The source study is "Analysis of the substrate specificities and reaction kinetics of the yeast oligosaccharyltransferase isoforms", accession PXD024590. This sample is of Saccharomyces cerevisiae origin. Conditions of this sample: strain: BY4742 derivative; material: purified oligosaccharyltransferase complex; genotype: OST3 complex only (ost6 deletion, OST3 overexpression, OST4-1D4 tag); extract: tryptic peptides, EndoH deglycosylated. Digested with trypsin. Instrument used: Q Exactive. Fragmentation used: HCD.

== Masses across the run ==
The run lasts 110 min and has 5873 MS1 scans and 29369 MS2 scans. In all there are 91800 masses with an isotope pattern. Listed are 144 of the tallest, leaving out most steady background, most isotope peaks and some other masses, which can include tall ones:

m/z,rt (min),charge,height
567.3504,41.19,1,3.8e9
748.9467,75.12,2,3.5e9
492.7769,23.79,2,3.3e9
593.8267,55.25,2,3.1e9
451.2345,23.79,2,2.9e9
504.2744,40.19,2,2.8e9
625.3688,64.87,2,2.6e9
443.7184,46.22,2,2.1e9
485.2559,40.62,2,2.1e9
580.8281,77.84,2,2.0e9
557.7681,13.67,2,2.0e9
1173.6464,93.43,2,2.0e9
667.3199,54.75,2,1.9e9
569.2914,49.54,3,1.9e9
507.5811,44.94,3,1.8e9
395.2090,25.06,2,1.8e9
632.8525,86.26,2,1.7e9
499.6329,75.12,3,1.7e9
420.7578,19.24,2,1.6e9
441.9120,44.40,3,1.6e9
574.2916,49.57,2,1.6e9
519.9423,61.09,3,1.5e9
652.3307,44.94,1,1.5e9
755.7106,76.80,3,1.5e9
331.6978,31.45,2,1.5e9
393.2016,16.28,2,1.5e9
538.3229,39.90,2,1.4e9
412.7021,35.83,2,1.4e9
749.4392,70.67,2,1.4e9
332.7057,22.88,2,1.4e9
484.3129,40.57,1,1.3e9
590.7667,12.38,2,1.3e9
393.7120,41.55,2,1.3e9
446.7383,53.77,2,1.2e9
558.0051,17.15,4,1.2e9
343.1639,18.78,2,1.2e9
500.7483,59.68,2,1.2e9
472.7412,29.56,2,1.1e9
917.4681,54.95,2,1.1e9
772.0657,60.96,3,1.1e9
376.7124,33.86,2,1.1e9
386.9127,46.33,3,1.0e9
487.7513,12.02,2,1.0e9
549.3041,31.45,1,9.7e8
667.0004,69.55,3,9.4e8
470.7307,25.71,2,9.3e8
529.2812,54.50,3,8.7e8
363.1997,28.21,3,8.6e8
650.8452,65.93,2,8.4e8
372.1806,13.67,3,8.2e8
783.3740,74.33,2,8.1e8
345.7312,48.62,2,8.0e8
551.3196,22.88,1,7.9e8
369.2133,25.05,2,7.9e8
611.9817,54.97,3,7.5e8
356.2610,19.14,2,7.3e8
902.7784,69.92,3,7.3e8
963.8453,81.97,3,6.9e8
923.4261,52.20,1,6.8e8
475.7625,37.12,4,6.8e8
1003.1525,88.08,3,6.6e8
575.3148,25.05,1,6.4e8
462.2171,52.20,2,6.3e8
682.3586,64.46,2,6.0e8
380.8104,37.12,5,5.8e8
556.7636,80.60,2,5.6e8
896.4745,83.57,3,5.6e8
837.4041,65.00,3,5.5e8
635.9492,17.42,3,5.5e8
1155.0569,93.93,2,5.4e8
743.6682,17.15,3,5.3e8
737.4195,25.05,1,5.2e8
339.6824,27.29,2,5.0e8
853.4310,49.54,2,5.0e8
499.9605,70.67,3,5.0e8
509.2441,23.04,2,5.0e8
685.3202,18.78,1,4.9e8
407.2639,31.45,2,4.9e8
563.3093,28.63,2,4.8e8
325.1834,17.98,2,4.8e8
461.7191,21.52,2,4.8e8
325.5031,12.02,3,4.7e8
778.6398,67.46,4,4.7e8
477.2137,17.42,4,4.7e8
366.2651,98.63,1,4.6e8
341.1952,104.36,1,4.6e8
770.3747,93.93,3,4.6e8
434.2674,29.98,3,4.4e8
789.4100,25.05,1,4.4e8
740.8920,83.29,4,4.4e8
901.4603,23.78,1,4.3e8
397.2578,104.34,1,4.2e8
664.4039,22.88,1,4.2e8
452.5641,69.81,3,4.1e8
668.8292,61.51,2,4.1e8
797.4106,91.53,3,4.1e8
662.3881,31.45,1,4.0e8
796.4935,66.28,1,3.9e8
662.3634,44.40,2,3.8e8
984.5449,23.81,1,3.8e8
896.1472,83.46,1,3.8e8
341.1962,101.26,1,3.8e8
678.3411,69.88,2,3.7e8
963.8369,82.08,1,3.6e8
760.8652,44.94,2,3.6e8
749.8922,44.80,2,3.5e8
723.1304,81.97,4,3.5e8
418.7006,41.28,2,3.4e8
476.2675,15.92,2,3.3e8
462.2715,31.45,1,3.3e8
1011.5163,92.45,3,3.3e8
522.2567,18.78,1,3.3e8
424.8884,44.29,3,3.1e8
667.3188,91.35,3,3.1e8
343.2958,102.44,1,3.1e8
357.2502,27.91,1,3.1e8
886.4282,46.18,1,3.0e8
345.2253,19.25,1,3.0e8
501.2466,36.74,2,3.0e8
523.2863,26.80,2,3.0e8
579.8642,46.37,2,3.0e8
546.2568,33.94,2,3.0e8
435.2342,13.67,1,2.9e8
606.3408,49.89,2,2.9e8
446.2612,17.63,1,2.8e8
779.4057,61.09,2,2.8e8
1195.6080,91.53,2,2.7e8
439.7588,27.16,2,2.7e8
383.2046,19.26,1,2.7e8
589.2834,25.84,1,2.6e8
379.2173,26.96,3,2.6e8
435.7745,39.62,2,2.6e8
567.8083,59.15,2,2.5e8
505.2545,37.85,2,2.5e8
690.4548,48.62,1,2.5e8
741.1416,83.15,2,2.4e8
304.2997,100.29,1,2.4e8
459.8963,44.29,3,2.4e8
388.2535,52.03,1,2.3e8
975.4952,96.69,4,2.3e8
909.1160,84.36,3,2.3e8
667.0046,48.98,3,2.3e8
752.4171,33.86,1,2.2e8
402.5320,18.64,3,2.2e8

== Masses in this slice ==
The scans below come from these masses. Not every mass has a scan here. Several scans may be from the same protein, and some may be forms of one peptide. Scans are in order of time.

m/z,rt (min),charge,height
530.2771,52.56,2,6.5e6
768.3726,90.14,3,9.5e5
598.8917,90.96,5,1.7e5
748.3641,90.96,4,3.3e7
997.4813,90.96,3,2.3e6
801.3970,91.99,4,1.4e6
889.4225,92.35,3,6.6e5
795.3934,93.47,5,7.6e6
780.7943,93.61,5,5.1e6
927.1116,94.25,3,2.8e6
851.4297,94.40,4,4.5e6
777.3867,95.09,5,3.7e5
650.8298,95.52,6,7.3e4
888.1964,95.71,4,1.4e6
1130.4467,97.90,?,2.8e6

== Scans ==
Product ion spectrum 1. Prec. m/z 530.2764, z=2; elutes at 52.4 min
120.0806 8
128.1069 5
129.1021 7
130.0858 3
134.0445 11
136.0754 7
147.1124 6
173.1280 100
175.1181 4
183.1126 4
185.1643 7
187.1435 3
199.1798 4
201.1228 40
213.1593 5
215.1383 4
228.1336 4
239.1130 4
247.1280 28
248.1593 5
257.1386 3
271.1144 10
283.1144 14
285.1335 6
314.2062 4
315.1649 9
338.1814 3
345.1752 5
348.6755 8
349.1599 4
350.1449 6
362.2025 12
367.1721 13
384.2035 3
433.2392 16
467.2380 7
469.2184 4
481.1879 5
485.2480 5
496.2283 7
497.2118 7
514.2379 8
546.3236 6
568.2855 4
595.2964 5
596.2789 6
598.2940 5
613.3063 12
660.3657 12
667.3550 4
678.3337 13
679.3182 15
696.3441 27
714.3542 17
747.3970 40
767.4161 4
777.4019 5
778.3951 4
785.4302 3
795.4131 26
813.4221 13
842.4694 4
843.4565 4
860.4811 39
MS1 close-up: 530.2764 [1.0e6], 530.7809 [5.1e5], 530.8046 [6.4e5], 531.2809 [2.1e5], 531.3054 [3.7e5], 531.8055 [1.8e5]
Interpreted peaks: 134.04 -> y1 +D, 247.13 -> y2 +L, 367.17 -> b3 +QTH, 514.24 -> b4 +F, 613.31 -> b5 +V, 714.35 -> b6 +T, 813.42 -> b7 +V, 349.16 -> b3-H2O, 350.14 -> b3-NH3, 496.23 -> b4-H2O, 497.21 -> b4-NH3, 595.30 -> b5-H2O, 596.28 -> b5-NH3, 696.34 -> b6-H2O, 348.68 -> b6-H2O++, 795.41 -> b7-H2O, 785.43 -> a7, 314.21 -> TVL internal, 384.20 -> HFV internal, 485.25 -> THFV internal, 120.08 -> Imm-F
Best hit: QTHFVTVLD (high)
From: Dolichyl-diphosphooligosaccharide--protein glycosyltransferase subunit 1 (OST1, P41543)

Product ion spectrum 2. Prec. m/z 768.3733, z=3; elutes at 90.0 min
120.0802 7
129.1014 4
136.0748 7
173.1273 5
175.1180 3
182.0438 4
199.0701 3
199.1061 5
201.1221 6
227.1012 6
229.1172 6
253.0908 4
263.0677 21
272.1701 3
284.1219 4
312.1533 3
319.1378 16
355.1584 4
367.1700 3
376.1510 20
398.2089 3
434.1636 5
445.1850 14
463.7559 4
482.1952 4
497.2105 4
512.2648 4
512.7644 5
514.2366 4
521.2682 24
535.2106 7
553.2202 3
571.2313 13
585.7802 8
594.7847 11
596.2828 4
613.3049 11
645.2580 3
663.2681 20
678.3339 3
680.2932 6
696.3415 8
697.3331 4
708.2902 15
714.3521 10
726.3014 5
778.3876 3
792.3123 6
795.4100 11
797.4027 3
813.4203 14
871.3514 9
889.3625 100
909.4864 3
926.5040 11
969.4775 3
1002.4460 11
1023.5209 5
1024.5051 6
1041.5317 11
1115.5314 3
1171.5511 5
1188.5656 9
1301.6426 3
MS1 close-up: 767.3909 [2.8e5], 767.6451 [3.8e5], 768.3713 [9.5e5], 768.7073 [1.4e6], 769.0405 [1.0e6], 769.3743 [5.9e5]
Against scan 1, the neutral mass is about 1243.56 Da heavier. Recurring here: that scan's b3, b4, b5, b6 and b7.
Interpreted peaks: 319.14 -> y2 +HY, 434.16 -> y3 +D, 535.21 -> y4 +T, 663.27 -> y6 +GA, 792.31 -> y7 +E, 889.36 -> y8 +P, 445.19 -> y8++, 1002.45 -> y9 +L, 1115.53 -> y10 +L, 367.17 -> b3 +QTH, 514.24 -> b4 +F, 613.30 -> b5 +V, 714.35 -> b6 +T, 813.42 -> b7 +V, 926.50 -> b8 +L, 463.76 -> b8++, 1041.53 -> b9 +D, 521.27 -> b9++, 1188.57 -> b10 +M[Oxidation], 594.78 -> b10++, 1301.64 -> b11 +L, 645.26 -> y6-H2O, 871.35 -> y8-H2O, 680.29 -> y12-H2O++, 497.21 -> b4-NH3, 596.28 -> b5-NH3, 696.34 -> b6-H2O, 795.41 -> b7-H2O, 398.21 -> b7-H2O++, 1023.52 -> b9-H2O, 1024.51 -> b9-NH3, 512.26 -> b9-H2O++, 585.78 -> b10-H2O++, 173.13 -> VT-CO internal, 199.11 -> PE-CO internal, 201.12 -> VT internal, 227.10 -> PE internal, 229.12 -> LD internal, 253.09 -> DH internal, 263.07 -> DM[Oxidation] internal, 284.12 -> PEG internal, 355.16 -> PEGA internal, 376.15 -> LDM[Oxidation] internal, 571.23 -> PEGATD internal, 120.08 -> Imm-F, 136.07 -> Imm-Y, 512.76 -> b9-H2O++ M+1
Best hit: QTHFVTVLDM[Oxidation]LLPEGATDHY (high)
From: Dolichyl-diphosphooligosaccharide--protein glycosyltransferase subunit 1 (OST1, P41543)

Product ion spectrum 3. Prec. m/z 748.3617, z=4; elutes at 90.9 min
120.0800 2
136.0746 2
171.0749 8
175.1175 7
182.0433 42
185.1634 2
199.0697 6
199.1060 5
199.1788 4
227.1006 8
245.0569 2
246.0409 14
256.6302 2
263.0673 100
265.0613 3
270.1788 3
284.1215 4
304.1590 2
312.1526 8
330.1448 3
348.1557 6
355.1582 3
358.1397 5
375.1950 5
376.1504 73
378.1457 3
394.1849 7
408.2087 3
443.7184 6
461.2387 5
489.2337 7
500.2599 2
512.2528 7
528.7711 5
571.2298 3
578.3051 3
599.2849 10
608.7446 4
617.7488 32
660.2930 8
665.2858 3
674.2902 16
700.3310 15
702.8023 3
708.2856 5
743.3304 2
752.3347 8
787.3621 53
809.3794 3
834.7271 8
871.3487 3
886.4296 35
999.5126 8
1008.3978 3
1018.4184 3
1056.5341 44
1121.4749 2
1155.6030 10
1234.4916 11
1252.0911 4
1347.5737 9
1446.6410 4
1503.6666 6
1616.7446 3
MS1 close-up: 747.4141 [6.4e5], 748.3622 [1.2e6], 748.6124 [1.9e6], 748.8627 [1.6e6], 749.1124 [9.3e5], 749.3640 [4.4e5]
Interpreted peaks: 175.12 -> y1 +R, 304.16 -> y2 +E, 375.20 -> y3 +A, 512.25 -> y4 +H, 256.63 -> y4++, 599.28 -> y5 +S, 700.33 -> y6 +T, 787.36 -> y7 +S, 394.18 -> y7++, 886.43 -> y8 +V, 443.72 -> y8++, 999.51 -> y9 +L, 500.26 -> y9++, 1056.53 -> y10 +G, 528.77 -> y10++, 1155.60 -> y11 +V, 578.31 -> y11++, 834.73 -> y23+++, 263.07 -> b2 +DM[Oxidation], 376.15 -> b3 +L, 489.23 -> b4 +L, 199.07 -> b2-CH4SO, 245.06 -> b2-H2O, 312.15 -> b3-CH4SO, 358.14 -> b3-H2O, 348.16 -> a3, 461.24 -> a4, 199.11 -> PE-CO internal, 227.10 -> PE internal, 270.18 -> LVG internal, 284.12 -> PEG internal, 355.16 -> PEGA internal, 571.23 -> PEGATD internal, 120.08 -> Imm-F, 136.07 -> Imm-Y
Best hit: DM[Oxidation]LLPEGATDHYFTDLVGLVSTSHAER (high)
From: Dolichyl-diphosphooligosaccharide--protein glycosyltransferase subunit 1 (OST1, P41543)

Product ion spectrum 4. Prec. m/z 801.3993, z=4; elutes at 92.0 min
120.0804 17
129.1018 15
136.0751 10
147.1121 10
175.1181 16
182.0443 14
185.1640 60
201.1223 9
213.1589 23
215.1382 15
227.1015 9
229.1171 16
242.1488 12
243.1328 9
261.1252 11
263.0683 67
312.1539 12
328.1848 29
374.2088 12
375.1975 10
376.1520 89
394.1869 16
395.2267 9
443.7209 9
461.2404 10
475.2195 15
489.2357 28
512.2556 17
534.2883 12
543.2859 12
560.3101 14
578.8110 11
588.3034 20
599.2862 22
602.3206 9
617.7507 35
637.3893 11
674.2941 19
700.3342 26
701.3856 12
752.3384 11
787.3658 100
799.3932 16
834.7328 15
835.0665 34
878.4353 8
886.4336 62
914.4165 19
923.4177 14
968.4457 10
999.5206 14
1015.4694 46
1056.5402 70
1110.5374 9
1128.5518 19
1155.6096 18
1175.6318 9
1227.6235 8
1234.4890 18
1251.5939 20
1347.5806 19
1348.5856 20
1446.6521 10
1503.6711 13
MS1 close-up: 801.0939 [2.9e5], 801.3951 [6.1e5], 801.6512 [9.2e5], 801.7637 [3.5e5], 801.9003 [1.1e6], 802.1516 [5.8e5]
Compared with scan 3, this peptide measures about 212.15 Da heavier. The peaks in common include that scan's y7, y7++, y8, y8++, y9, y10, y11 and y23+++. Moved by the same mass: scan 3's b2 to 475.22 (b4 here), b3 to 588.30 (b5 here), b4 to 701.39 (b6 here).
Interpreted peaks: 175.12 -> y1 +R, 375.20 -> y3 +AE, 512.26 -> y4 +H, 599.29 -> y5 +S, 700.33 -> y6 +T, 787.37 -> y7 +S, 394.19 -> y7++, 886.43 -> y8 +V, 443.72 -> y8++, 999.52 -> y9 +L, 1056.54 -> y10 +G, 1155.61 -> y11 +V, 1251.59 -> y23++, 834.73 -> y23+++, 213.16 -> b2 +VL, 328.18 -> b3 +D, 475.22 -> b4 +M[Oxidation], 588.30 -> b5 +L, 701.39 -> b6 +L, 637.39 -> b6-CH4SO, 1015.47 -> b18-H2O++, 185.16 -> a2, 560.31 -> a5, 201.12 -> LD-CO internal, 227.10 -> PE internal, 229.12 -> LD internal, 261.13 -> M[Oxidation]L internal, 263.07 -> DM[Oxidation] internal, 374.21 -> M[Oxidation]LL internal, 376.15 -> LDM[Oxidation] internal, 489.24 -> LDM[Oxidation]L internal, 120.08 -> Imm-F, 136.08 -> Imm-Y, 835.07 -> y23+++ M+1
Best hit: VLDM[Oxidation]LLPEGATDHYFTDLVGLVSTSHAER (high)
From: Dolichyl-diphosphooligosaccharide--protein glycosyltransferase subunit 1 (OST1, P41543)

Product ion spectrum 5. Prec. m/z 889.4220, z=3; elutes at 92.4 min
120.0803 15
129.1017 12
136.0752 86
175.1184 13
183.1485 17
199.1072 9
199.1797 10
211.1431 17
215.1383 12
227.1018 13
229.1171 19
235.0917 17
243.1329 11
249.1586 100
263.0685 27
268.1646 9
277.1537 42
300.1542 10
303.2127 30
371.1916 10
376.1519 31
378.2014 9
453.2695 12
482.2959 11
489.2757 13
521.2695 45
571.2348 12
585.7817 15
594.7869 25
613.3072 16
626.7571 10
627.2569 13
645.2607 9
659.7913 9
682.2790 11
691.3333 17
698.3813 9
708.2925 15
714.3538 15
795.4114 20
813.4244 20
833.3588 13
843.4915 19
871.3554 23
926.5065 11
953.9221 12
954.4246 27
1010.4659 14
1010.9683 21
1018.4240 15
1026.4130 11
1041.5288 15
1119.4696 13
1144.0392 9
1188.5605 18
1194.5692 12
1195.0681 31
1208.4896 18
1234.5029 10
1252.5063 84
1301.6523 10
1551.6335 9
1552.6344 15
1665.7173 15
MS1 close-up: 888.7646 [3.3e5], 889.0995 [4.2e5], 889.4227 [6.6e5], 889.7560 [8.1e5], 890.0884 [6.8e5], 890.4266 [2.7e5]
Against scan 2, this peptide measures about 363.15 Da heavier. Recurring here: that scan's b6, b7, b8, b9, b9++, b10, b10++ and b11. Moved by the same mass, divided by the ion's charge: that scan's y2 to 682.28 (y5 here), y6 to 1026.41 (y9 here), y8 to 1252.51 (y11 here), y8++ to 626.76 (y11++ here).
Interpreted peaks: 235.09 -> y2 +TD, 682.28 -> y5 +HYF, 1026.41 -> y9, 1252.51 -> y11 +PE, 626.76 -> y11++, 613.31 -> b5, 714.35 -> b6 +T, 813.42 -> b7 +V, 926.51 -> b8 +L, 1041.53 -> b9 +D, 521.27 -> b9++, 1188.56 -> b10 +M[Oxidation], 594.79 -> b10++, 1301.65 -> b11 +L, 1234.50 -> y11-H2O, 795.41 -> b7-H2O, 585.78 -> b10-H2O++, 376.15 -> LDM[Oxidation] internal, 453.27 -> LLPE internal, 571.23 -> PEGATD internal, 120.08 -> Imm-F, 136.08 -> Imm-Y, 627.26 -> y11++ M+1
Best hit: QTHFVTVLDM[Oxidation]LLPEGATDHYFTD (high)
From: Dolichyl-diphosphooligosaccharide--protein glycosyltransferase subunit 1 (OST1, P41543)

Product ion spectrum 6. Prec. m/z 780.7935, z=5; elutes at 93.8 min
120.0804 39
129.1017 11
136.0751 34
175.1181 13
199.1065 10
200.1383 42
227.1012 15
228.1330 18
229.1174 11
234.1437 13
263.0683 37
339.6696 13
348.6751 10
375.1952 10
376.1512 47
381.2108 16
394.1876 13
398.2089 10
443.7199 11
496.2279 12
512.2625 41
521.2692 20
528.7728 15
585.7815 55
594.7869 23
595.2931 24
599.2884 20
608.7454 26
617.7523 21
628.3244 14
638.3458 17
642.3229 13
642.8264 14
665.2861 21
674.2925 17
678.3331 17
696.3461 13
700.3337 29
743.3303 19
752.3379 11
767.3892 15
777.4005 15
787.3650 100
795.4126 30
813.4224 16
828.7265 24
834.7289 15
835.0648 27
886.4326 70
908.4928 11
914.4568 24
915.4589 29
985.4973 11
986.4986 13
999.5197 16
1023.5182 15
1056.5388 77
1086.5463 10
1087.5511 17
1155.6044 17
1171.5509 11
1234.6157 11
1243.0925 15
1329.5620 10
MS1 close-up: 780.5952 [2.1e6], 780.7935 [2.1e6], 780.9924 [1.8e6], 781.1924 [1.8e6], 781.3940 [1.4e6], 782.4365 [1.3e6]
Compared with scan 4, the neutral mass is about 697.36 Da heavier. Recurring here: scan 4's y7, y7++, y8, y8++, y9, y10, y11 and y23+++.
Interpreted peaks: 175.12 -> y1 +R, 375.20 -> y3 +AE, 599.29 -> y5 +SH, 700.33 -> y6 +T, 787.37 -> y7 +S, 394.19 -> y7++, 886.43 -> y8 +V, 443.72 -> y8++, 999.52 -> y9 +L, 1056.54 -> y10 +G, 528.77 -> y10++, 1155.60 -> y11 +V, 834.73 -> y23+++, 813.42 -> b7, 521.27 -> b9++ +LD, 496.23 -> b4-H2O, 595.29 -> b5-H2O, 696.35 -> b6-H2O, 348.68 -> b6-H2O++, 795.41 -> b7-H2O, 398.21 -> b7-H2O++, 908.49 -> b8-H2O, 1023.52 -> b9-H2O, 199.11 -> PE-CO internal, 227.10 -> PE internal, 229.12 -> LD internal, 120.08 -> Imm-F, 136.08 -> Imm-Y, 835.06 -> y23+++ M+1
Best hit: QTHFVTVLDMLLPEGATDHYFTDLVGLVSTSHAER (fairly high)
From: Dolichyl-diphosphooligosaccharide--protein glycosyltransferase subunit 1 (OST1, P41543)

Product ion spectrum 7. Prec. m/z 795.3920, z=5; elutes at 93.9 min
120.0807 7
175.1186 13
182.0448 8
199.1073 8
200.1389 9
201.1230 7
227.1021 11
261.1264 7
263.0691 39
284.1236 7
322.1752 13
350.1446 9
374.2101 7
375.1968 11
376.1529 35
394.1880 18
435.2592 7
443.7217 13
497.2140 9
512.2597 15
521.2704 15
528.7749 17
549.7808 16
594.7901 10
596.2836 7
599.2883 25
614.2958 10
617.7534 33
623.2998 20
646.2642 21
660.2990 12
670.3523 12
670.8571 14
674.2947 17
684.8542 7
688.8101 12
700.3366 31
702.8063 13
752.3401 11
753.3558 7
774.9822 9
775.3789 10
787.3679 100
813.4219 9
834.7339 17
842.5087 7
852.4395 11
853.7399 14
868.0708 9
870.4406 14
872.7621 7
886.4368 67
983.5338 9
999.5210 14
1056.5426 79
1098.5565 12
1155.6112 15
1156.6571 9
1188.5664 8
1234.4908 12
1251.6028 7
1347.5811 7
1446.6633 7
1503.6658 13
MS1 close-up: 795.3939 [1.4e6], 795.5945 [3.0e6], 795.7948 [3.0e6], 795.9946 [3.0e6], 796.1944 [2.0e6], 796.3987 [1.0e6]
Interpreted peaks: -
Best hit: none found

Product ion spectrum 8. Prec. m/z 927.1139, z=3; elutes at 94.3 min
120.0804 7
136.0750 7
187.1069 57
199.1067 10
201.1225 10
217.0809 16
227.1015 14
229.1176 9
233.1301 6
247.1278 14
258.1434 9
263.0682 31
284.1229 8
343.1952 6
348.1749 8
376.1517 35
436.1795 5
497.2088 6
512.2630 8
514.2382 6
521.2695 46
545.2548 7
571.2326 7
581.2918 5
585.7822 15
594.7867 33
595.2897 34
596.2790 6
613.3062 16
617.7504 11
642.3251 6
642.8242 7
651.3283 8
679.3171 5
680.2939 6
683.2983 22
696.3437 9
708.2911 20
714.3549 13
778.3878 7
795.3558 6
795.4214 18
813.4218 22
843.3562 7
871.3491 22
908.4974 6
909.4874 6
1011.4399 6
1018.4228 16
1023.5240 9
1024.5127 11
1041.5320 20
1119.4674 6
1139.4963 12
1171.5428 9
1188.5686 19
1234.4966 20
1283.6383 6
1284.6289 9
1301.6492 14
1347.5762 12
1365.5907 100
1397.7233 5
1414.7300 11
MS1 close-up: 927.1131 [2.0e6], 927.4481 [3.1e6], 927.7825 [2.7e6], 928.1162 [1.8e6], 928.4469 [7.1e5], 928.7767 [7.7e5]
Against scan 5, this peptide measures about 113.08 Da heavier. The peaks in common include that scan's b5, b6, b7, b9, b9++, b10, b10++ and b11. Moved by the same mass, divided by the ion's charge: scan 5's y2 to 348.17 (y3 here), y5 to 795.36 (y6 here), y9 to 1139.50 (y10 here), y11 to 1365.59 (y12 here), y11++ to 683.30 (y12++ here).
Interpreted peaks: 247.13 -> y2 +DL, 348.17 -> y3 +T, 795.36 -> y6 +HYF, 1011.44 -> y8 +TD, 1139.50 -> y10 +GA, 1365.59 -> y12 +PE, 683.30 -> y12++, 514.24 -> b4, 613.31 -> b5 +V, 714.35 -> b6 +T, 813.42 -> b7 +V, 1041.53 -> b9 +LD, 521.27 -> b9++, 1188.57 -> b10 +M[Oxidation], 594.79 -> b10++, 1301.65 -> b11 +L, 651.33 -> b11++, 1414.73 -> b12 +L, 229.12 -> y2-H2O, 1347.58 -> y12-H2O, 497.21 -> b4-NH3, 596.28 -> b5-NH3, 696.34 -> b6-H2O, 908.50 -> b8-H2O, 909.49 -> b8-NH3, 1023.52 -> b9-H2O, 1024.51 -> b9-NH3, 512.26 -> b9-H2O++, 1171.54 -> b10-NH3, 585.78 -> b10-H2O++, 1283.64 -> b11-H2O, 1284.63 -> b11-NH3, 642.33 -> b11-H2O++, 199.11 -> PE-CO internal, 201.12 -> VT internal, 217.08 -> TD internal, 227.10 -> PE internal, 263.07 -> DM[Oxidation] internal, 284.12 -> PEG internal, 376.15 -> LDM[Oxidation] internal, 571.23 -> PEGATD internal, 120.08 -> Imm-F, 136.08 -> Imm-Y, 595.29 -> b10++ M+1, 642.82 -> b11-H2O++ M+1
Best hit: QTHFVTVLDM[Oxidation]LLPEGATDHYFTDL (high)
From: Dolichyl-diphosphooligosaccharide--protein glycosyltransferase subunit 1 (OST1, P41543)

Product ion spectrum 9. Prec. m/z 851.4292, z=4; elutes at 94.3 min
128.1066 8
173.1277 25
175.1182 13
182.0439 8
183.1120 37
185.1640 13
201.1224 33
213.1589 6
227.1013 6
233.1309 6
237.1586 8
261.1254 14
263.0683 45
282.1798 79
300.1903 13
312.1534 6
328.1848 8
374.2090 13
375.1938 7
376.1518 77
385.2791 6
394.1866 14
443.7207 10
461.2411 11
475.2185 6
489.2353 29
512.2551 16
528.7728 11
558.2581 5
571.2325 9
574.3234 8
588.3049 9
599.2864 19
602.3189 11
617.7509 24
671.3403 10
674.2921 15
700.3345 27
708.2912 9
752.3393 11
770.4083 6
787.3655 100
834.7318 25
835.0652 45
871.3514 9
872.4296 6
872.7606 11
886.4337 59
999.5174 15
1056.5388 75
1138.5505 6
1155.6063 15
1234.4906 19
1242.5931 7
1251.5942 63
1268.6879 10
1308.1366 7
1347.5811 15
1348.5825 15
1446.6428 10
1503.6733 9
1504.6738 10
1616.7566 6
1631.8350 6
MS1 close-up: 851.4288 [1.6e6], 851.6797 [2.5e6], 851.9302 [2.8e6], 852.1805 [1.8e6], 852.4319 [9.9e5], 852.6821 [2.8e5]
Compared with scan 4, this peptide measures about 200.12 Da heavier. Shared peaks include that scan's y7++, y8, y8++, y9, y10, y11, y23++ and y23+++.
Interpreted peaks: 175.12 -> y1 +R, 375.19 -> y3 +AE, 512.26 -> y4 +H, 599.29 -> y5 +S, 700.33 -> y6 +T, 787.37 -> y7 +S, 394.19 -> y7++, 886.43 -> y8 +V, 443.72 -> y8++, 999.52 -> y9 +L, 1056.54 -> y10 +G, 528.77 -> y10++, 1155.61 -> y11 +V, 1268.69 -> y12 +L, 1631.84 -> y15 +FTD, 1138.55 -> y21++, 1251.59 -> y23++ +PE, 834.73 -> y23+++, 1308.14 -> y24++ +L, 872.43 -> y24+++, 201.12 -> b2 +VT, 300.19 -> b3 +V, 1242.59 -> y23-H2O++, 183.11 -> b2-H2O, 282.18 -> b3-H2O, 770.41 -> b7-H2O, 173.13 -> a2, 185.16 -> VL-CO internal, 213.16 -> VL internal, 227.10 -> PE internal, 233.13 -> M[Oxidation]L-CO internal, 261.13 -> M[Oxidation]L internal, 263.07 -> DM[Oxidation] internal, 328.18 -> VLD internal, 374.21 -> M[Oxidation]LL internal, 376.15 -> LDM[Oxidation] internal, 475.22 -> VLDM[Oxidation] internal, 489.24 -> LDM[Oxidation]L internal, 571.23 -> PEGATD internal, 835.07 -> y23+++ M+1, 872.76 -> y24+++ M+1
Best hit: VTVLDM[Oxidation]LLPEGATDHYFTDLVGLVSTSHAER (high)
From: Dolichyl-diphosphooligosaccharide--protein glycosyltransferase subunit 1 (OST1, P41543)

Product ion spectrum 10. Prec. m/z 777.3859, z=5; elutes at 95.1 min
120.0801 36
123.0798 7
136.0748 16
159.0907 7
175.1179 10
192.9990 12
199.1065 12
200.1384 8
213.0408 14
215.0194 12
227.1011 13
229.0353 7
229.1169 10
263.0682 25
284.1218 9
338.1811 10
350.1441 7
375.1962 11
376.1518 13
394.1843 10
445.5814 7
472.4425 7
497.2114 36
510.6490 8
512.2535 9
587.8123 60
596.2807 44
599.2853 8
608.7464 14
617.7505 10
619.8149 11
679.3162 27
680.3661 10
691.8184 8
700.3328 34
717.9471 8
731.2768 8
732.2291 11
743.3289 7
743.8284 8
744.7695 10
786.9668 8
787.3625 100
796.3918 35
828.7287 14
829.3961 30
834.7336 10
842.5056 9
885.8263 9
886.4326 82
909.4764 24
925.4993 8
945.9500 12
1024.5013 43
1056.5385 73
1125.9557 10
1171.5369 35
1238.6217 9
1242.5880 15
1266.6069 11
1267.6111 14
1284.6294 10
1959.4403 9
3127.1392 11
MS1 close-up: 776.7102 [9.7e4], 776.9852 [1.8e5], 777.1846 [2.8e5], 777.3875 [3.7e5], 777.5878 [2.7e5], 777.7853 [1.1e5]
Compared with scan 6, this peptide measures about 17.04 Da lighter. The peaks in common include that scan's y3, y5, y6, y7, y7++, y8, y10 and y23+++. Moved by the same mass: that scan's b7 to 796.39.
Interpreted peaks: 175.12 -> y1 +R, 375.20 -> y3 +AE, 512.25 -> y4 +H, 599.29 -> y5 +S, 700.33 -> y6 +T, 787.36 -> y7 +S, 394.18 -> y7++, 886.43 -> y8 +V, 1056.54 -> y10 +GL, 834.73 -> y23+++, 350.14 -> b3 +[Gln->pyro-Glu]-QTH, 497.21 -> b4 +F, 596.28 -> b5 +V, 796.39 -> b7 +TV, 909.48 -> b8 +L, 1024.50 -> b9 +D, 1242.59 -> y23-H2O++, 679.32 -> b6-H2O, 199.11 -> PE-CO internal, 227.10 -> PE internal, 229.12 -> LD internal, 284.12 -> PEG internal, 120.08 -> Imm-F, 136.07 -> Imm-Y
Best hit: [Gln->pyro-Glu]-QTHFVTVLDMLLPEGATDHYFTDLVGLVSTSHAER (fairly high)
From: Dolichyl-diphosphooligosaccharide--protein glycosyltransferase subunit 1 (OST1, P41543)

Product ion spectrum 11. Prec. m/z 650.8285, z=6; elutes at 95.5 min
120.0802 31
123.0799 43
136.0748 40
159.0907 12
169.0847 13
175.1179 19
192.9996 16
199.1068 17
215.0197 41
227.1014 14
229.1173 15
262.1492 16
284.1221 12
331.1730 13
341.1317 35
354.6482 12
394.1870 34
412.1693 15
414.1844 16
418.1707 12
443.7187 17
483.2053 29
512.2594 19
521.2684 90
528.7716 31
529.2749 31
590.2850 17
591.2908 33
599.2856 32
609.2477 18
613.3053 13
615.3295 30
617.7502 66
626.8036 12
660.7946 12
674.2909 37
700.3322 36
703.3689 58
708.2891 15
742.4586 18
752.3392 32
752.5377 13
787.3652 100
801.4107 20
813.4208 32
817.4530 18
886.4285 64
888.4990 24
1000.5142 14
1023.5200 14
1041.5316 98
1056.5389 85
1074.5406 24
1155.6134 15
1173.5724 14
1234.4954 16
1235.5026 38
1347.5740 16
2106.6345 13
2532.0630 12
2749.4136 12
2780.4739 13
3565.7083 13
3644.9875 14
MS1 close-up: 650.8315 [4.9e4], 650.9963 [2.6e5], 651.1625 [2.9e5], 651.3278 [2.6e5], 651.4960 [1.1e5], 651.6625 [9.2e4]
Same neutral mass as scan 6, at another charge, but 2 min later. Recurring here: scan 6's y6, y7, y7++, y8, y8++, y10, y10++ and y11.
Interpreted peaks: 175.12 -> y1 +R, 512.26 -> y4 +HAE, 599.29 -> y5 +S, 700.33 -> y6 +T, 787.37 -> y7 +S, 394.19 -> y7++, 886.43 -> y8 +V, 443.72 -> y8++, 1056.54 -> y10 +GL, 528.77 -> y10++, 1155.61 -> y11 +V, 613.31 -> b5, 813.42 -> b7 +TV, 1041.53 -> b9 +LD, 521.27 -> b9++, 1023.52 -> b9-H2O, 199.11 -> PE-CO internal, 227.10 -> PE internal, 229.12 -> LD internal, 284.12 -> PEG internal, 120.08 -> Imm-F, 136.07 -> Imm-Y, 529.27 -> y10++ M+1
Best hit: QTHFVTVLDMLLPEGATDHYFTDLVGLVSTSHAER (fairly high)
From: Dolichyl-diphosphooligosaccharide--protein glycosyltransferase subunit 1 (OST1, P41543)

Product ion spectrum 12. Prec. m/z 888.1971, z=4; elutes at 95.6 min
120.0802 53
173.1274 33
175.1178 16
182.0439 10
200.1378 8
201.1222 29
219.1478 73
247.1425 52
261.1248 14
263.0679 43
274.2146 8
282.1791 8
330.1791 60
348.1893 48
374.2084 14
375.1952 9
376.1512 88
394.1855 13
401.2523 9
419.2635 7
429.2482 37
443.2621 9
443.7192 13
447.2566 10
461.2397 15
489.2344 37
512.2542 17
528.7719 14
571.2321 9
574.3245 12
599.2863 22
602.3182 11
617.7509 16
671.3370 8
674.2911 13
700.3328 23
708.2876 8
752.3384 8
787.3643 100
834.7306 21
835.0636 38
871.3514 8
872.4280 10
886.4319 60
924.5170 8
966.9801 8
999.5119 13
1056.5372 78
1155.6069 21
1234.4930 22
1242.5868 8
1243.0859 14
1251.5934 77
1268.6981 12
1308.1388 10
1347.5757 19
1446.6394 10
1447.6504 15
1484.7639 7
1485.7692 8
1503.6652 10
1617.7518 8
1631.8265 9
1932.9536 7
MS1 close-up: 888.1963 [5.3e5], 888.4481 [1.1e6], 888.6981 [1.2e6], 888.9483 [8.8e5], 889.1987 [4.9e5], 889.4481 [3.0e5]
Relative to scan 9, this peptide measures about 147.07 Da heavier. Shared peaks include that scan's y10++, y11, y12, y15, y23++, y23+++, y24++ and y24+++. Moved by the same mass: scan 9's b2 to 348.19 (b3 here), b3 to 447.26 (b4 here).
Interpreted peaks: 175.12 -> y1 +R, 375.20 -> y3 +AE, 512.25 -> y4 +H, 599.29 -> y5 +S, 700.33 -> y6 +T, 787.36 -> y7 +S, 394.19 -> y7++, 886.43 -> y8 +V, 443.72 -> y8++, 999.51 -> y9 +L, 1056.54 -> y10 +G, 528.77 -> y10++, 1155.61 -> y11 +V, 1268.70 -> y12 +L, 1484.76 -> y14 +TD, 1631.83 -> y15 +F, 1251.59 -> y23++, 834.73 -> y23+++, 1308.14 -> y24++ +L, 872.43 -> y24+++, 247.14 -> b2 +FV, 348.19 -> b3 +T, 447.26 -> b4 +V, 1242.59 -> y23-H2O++, 1243.09 -> y23-NH3++, 330.18 -> b3-H2O, 429.25 -> b4-H2O, 1485.77 -> b14-H2O, 219.15 -> a2, 419.26 -> a4, 173.13 -> VT-CO internal, 201.12 -> VT internal, 261.12 -> M[Oxidation]L internal, 263.07 -> DM[Oxidation] internal, 374.21 -> M[Oxidation]LL internal, 376.15 -> LDM[Oxidation] internal, 489.23 -> LDM[Oxidation]L internal, 571.23 -> PEGATD internal, 120.08 -> Imm-F, 835.06 -> y23+++ M+1
Best hit: FVTVLDM[Oxidation]LLPEGATDHYFTDLVGLVSTSHAER (high)
From: Dolichyl-diphosphooligosaccharide--protein glycosyltransferase subunit 1 (OST1, P41543)

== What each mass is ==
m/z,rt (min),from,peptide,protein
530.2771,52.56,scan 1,QTHFVTVLD,OST1
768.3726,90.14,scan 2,QTHFVTVLDM[Oxidation]LLPEGATDHY,OST1
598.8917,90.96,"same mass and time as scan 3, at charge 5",DM[Oxidation]LLPEGATDHYFTDLVGLVSTSHAER,OST1
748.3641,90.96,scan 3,DM[Oxidation]LLPEGATDHYFTDLVGLVSTSHAER,OST1
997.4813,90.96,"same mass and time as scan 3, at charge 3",DM[Oxidation]LLPEGATDHYFTDLVGLVSTSHAER,OST1
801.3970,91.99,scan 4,VLDM[Oxidation]LLPEGATDHYFTDLVGLVSTSHAER,OST1
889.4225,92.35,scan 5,QTHFVTVLDM[Oxidation]LLPEGATDHYFTD,OST1
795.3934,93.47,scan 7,unknown,-
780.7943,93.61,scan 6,QTHFVTVLDMLLPEGATDHYFTDLVGLVSTSHAER,OST1
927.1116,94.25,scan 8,QTHFVTVLDM[Oxidation]LLPEGATDHYFTDL,OST1
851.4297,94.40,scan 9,VTVLDM[Oxidation]LLPEGATDHYFTDLVGLVSTSHAER,OST1
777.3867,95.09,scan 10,[Gln->pyro-Glu]-QTHFVTVLDMLLPEGATDHYFTDLVGLVSTSHAER,OST1
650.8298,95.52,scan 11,QTHFVTVLDMLLPEGATDHYFTDLVGLVSTSHAER,OST1
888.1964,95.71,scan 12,FVTVLDM[Oxidation]LLPEGATDHYFTDLVGLVSTSHAER,OST1
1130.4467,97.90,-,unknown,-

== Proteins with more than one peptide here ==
- Scans 1, 2, 3, 4, 5, 6, 8, 9, 10, 11 and 12: 9 peptides of Dolichyl-diphosphooligosaccharide--protein glycosyltransferase subunit 1 (OST1, P41543). These scans cover residues 284-318 of its 476 residues.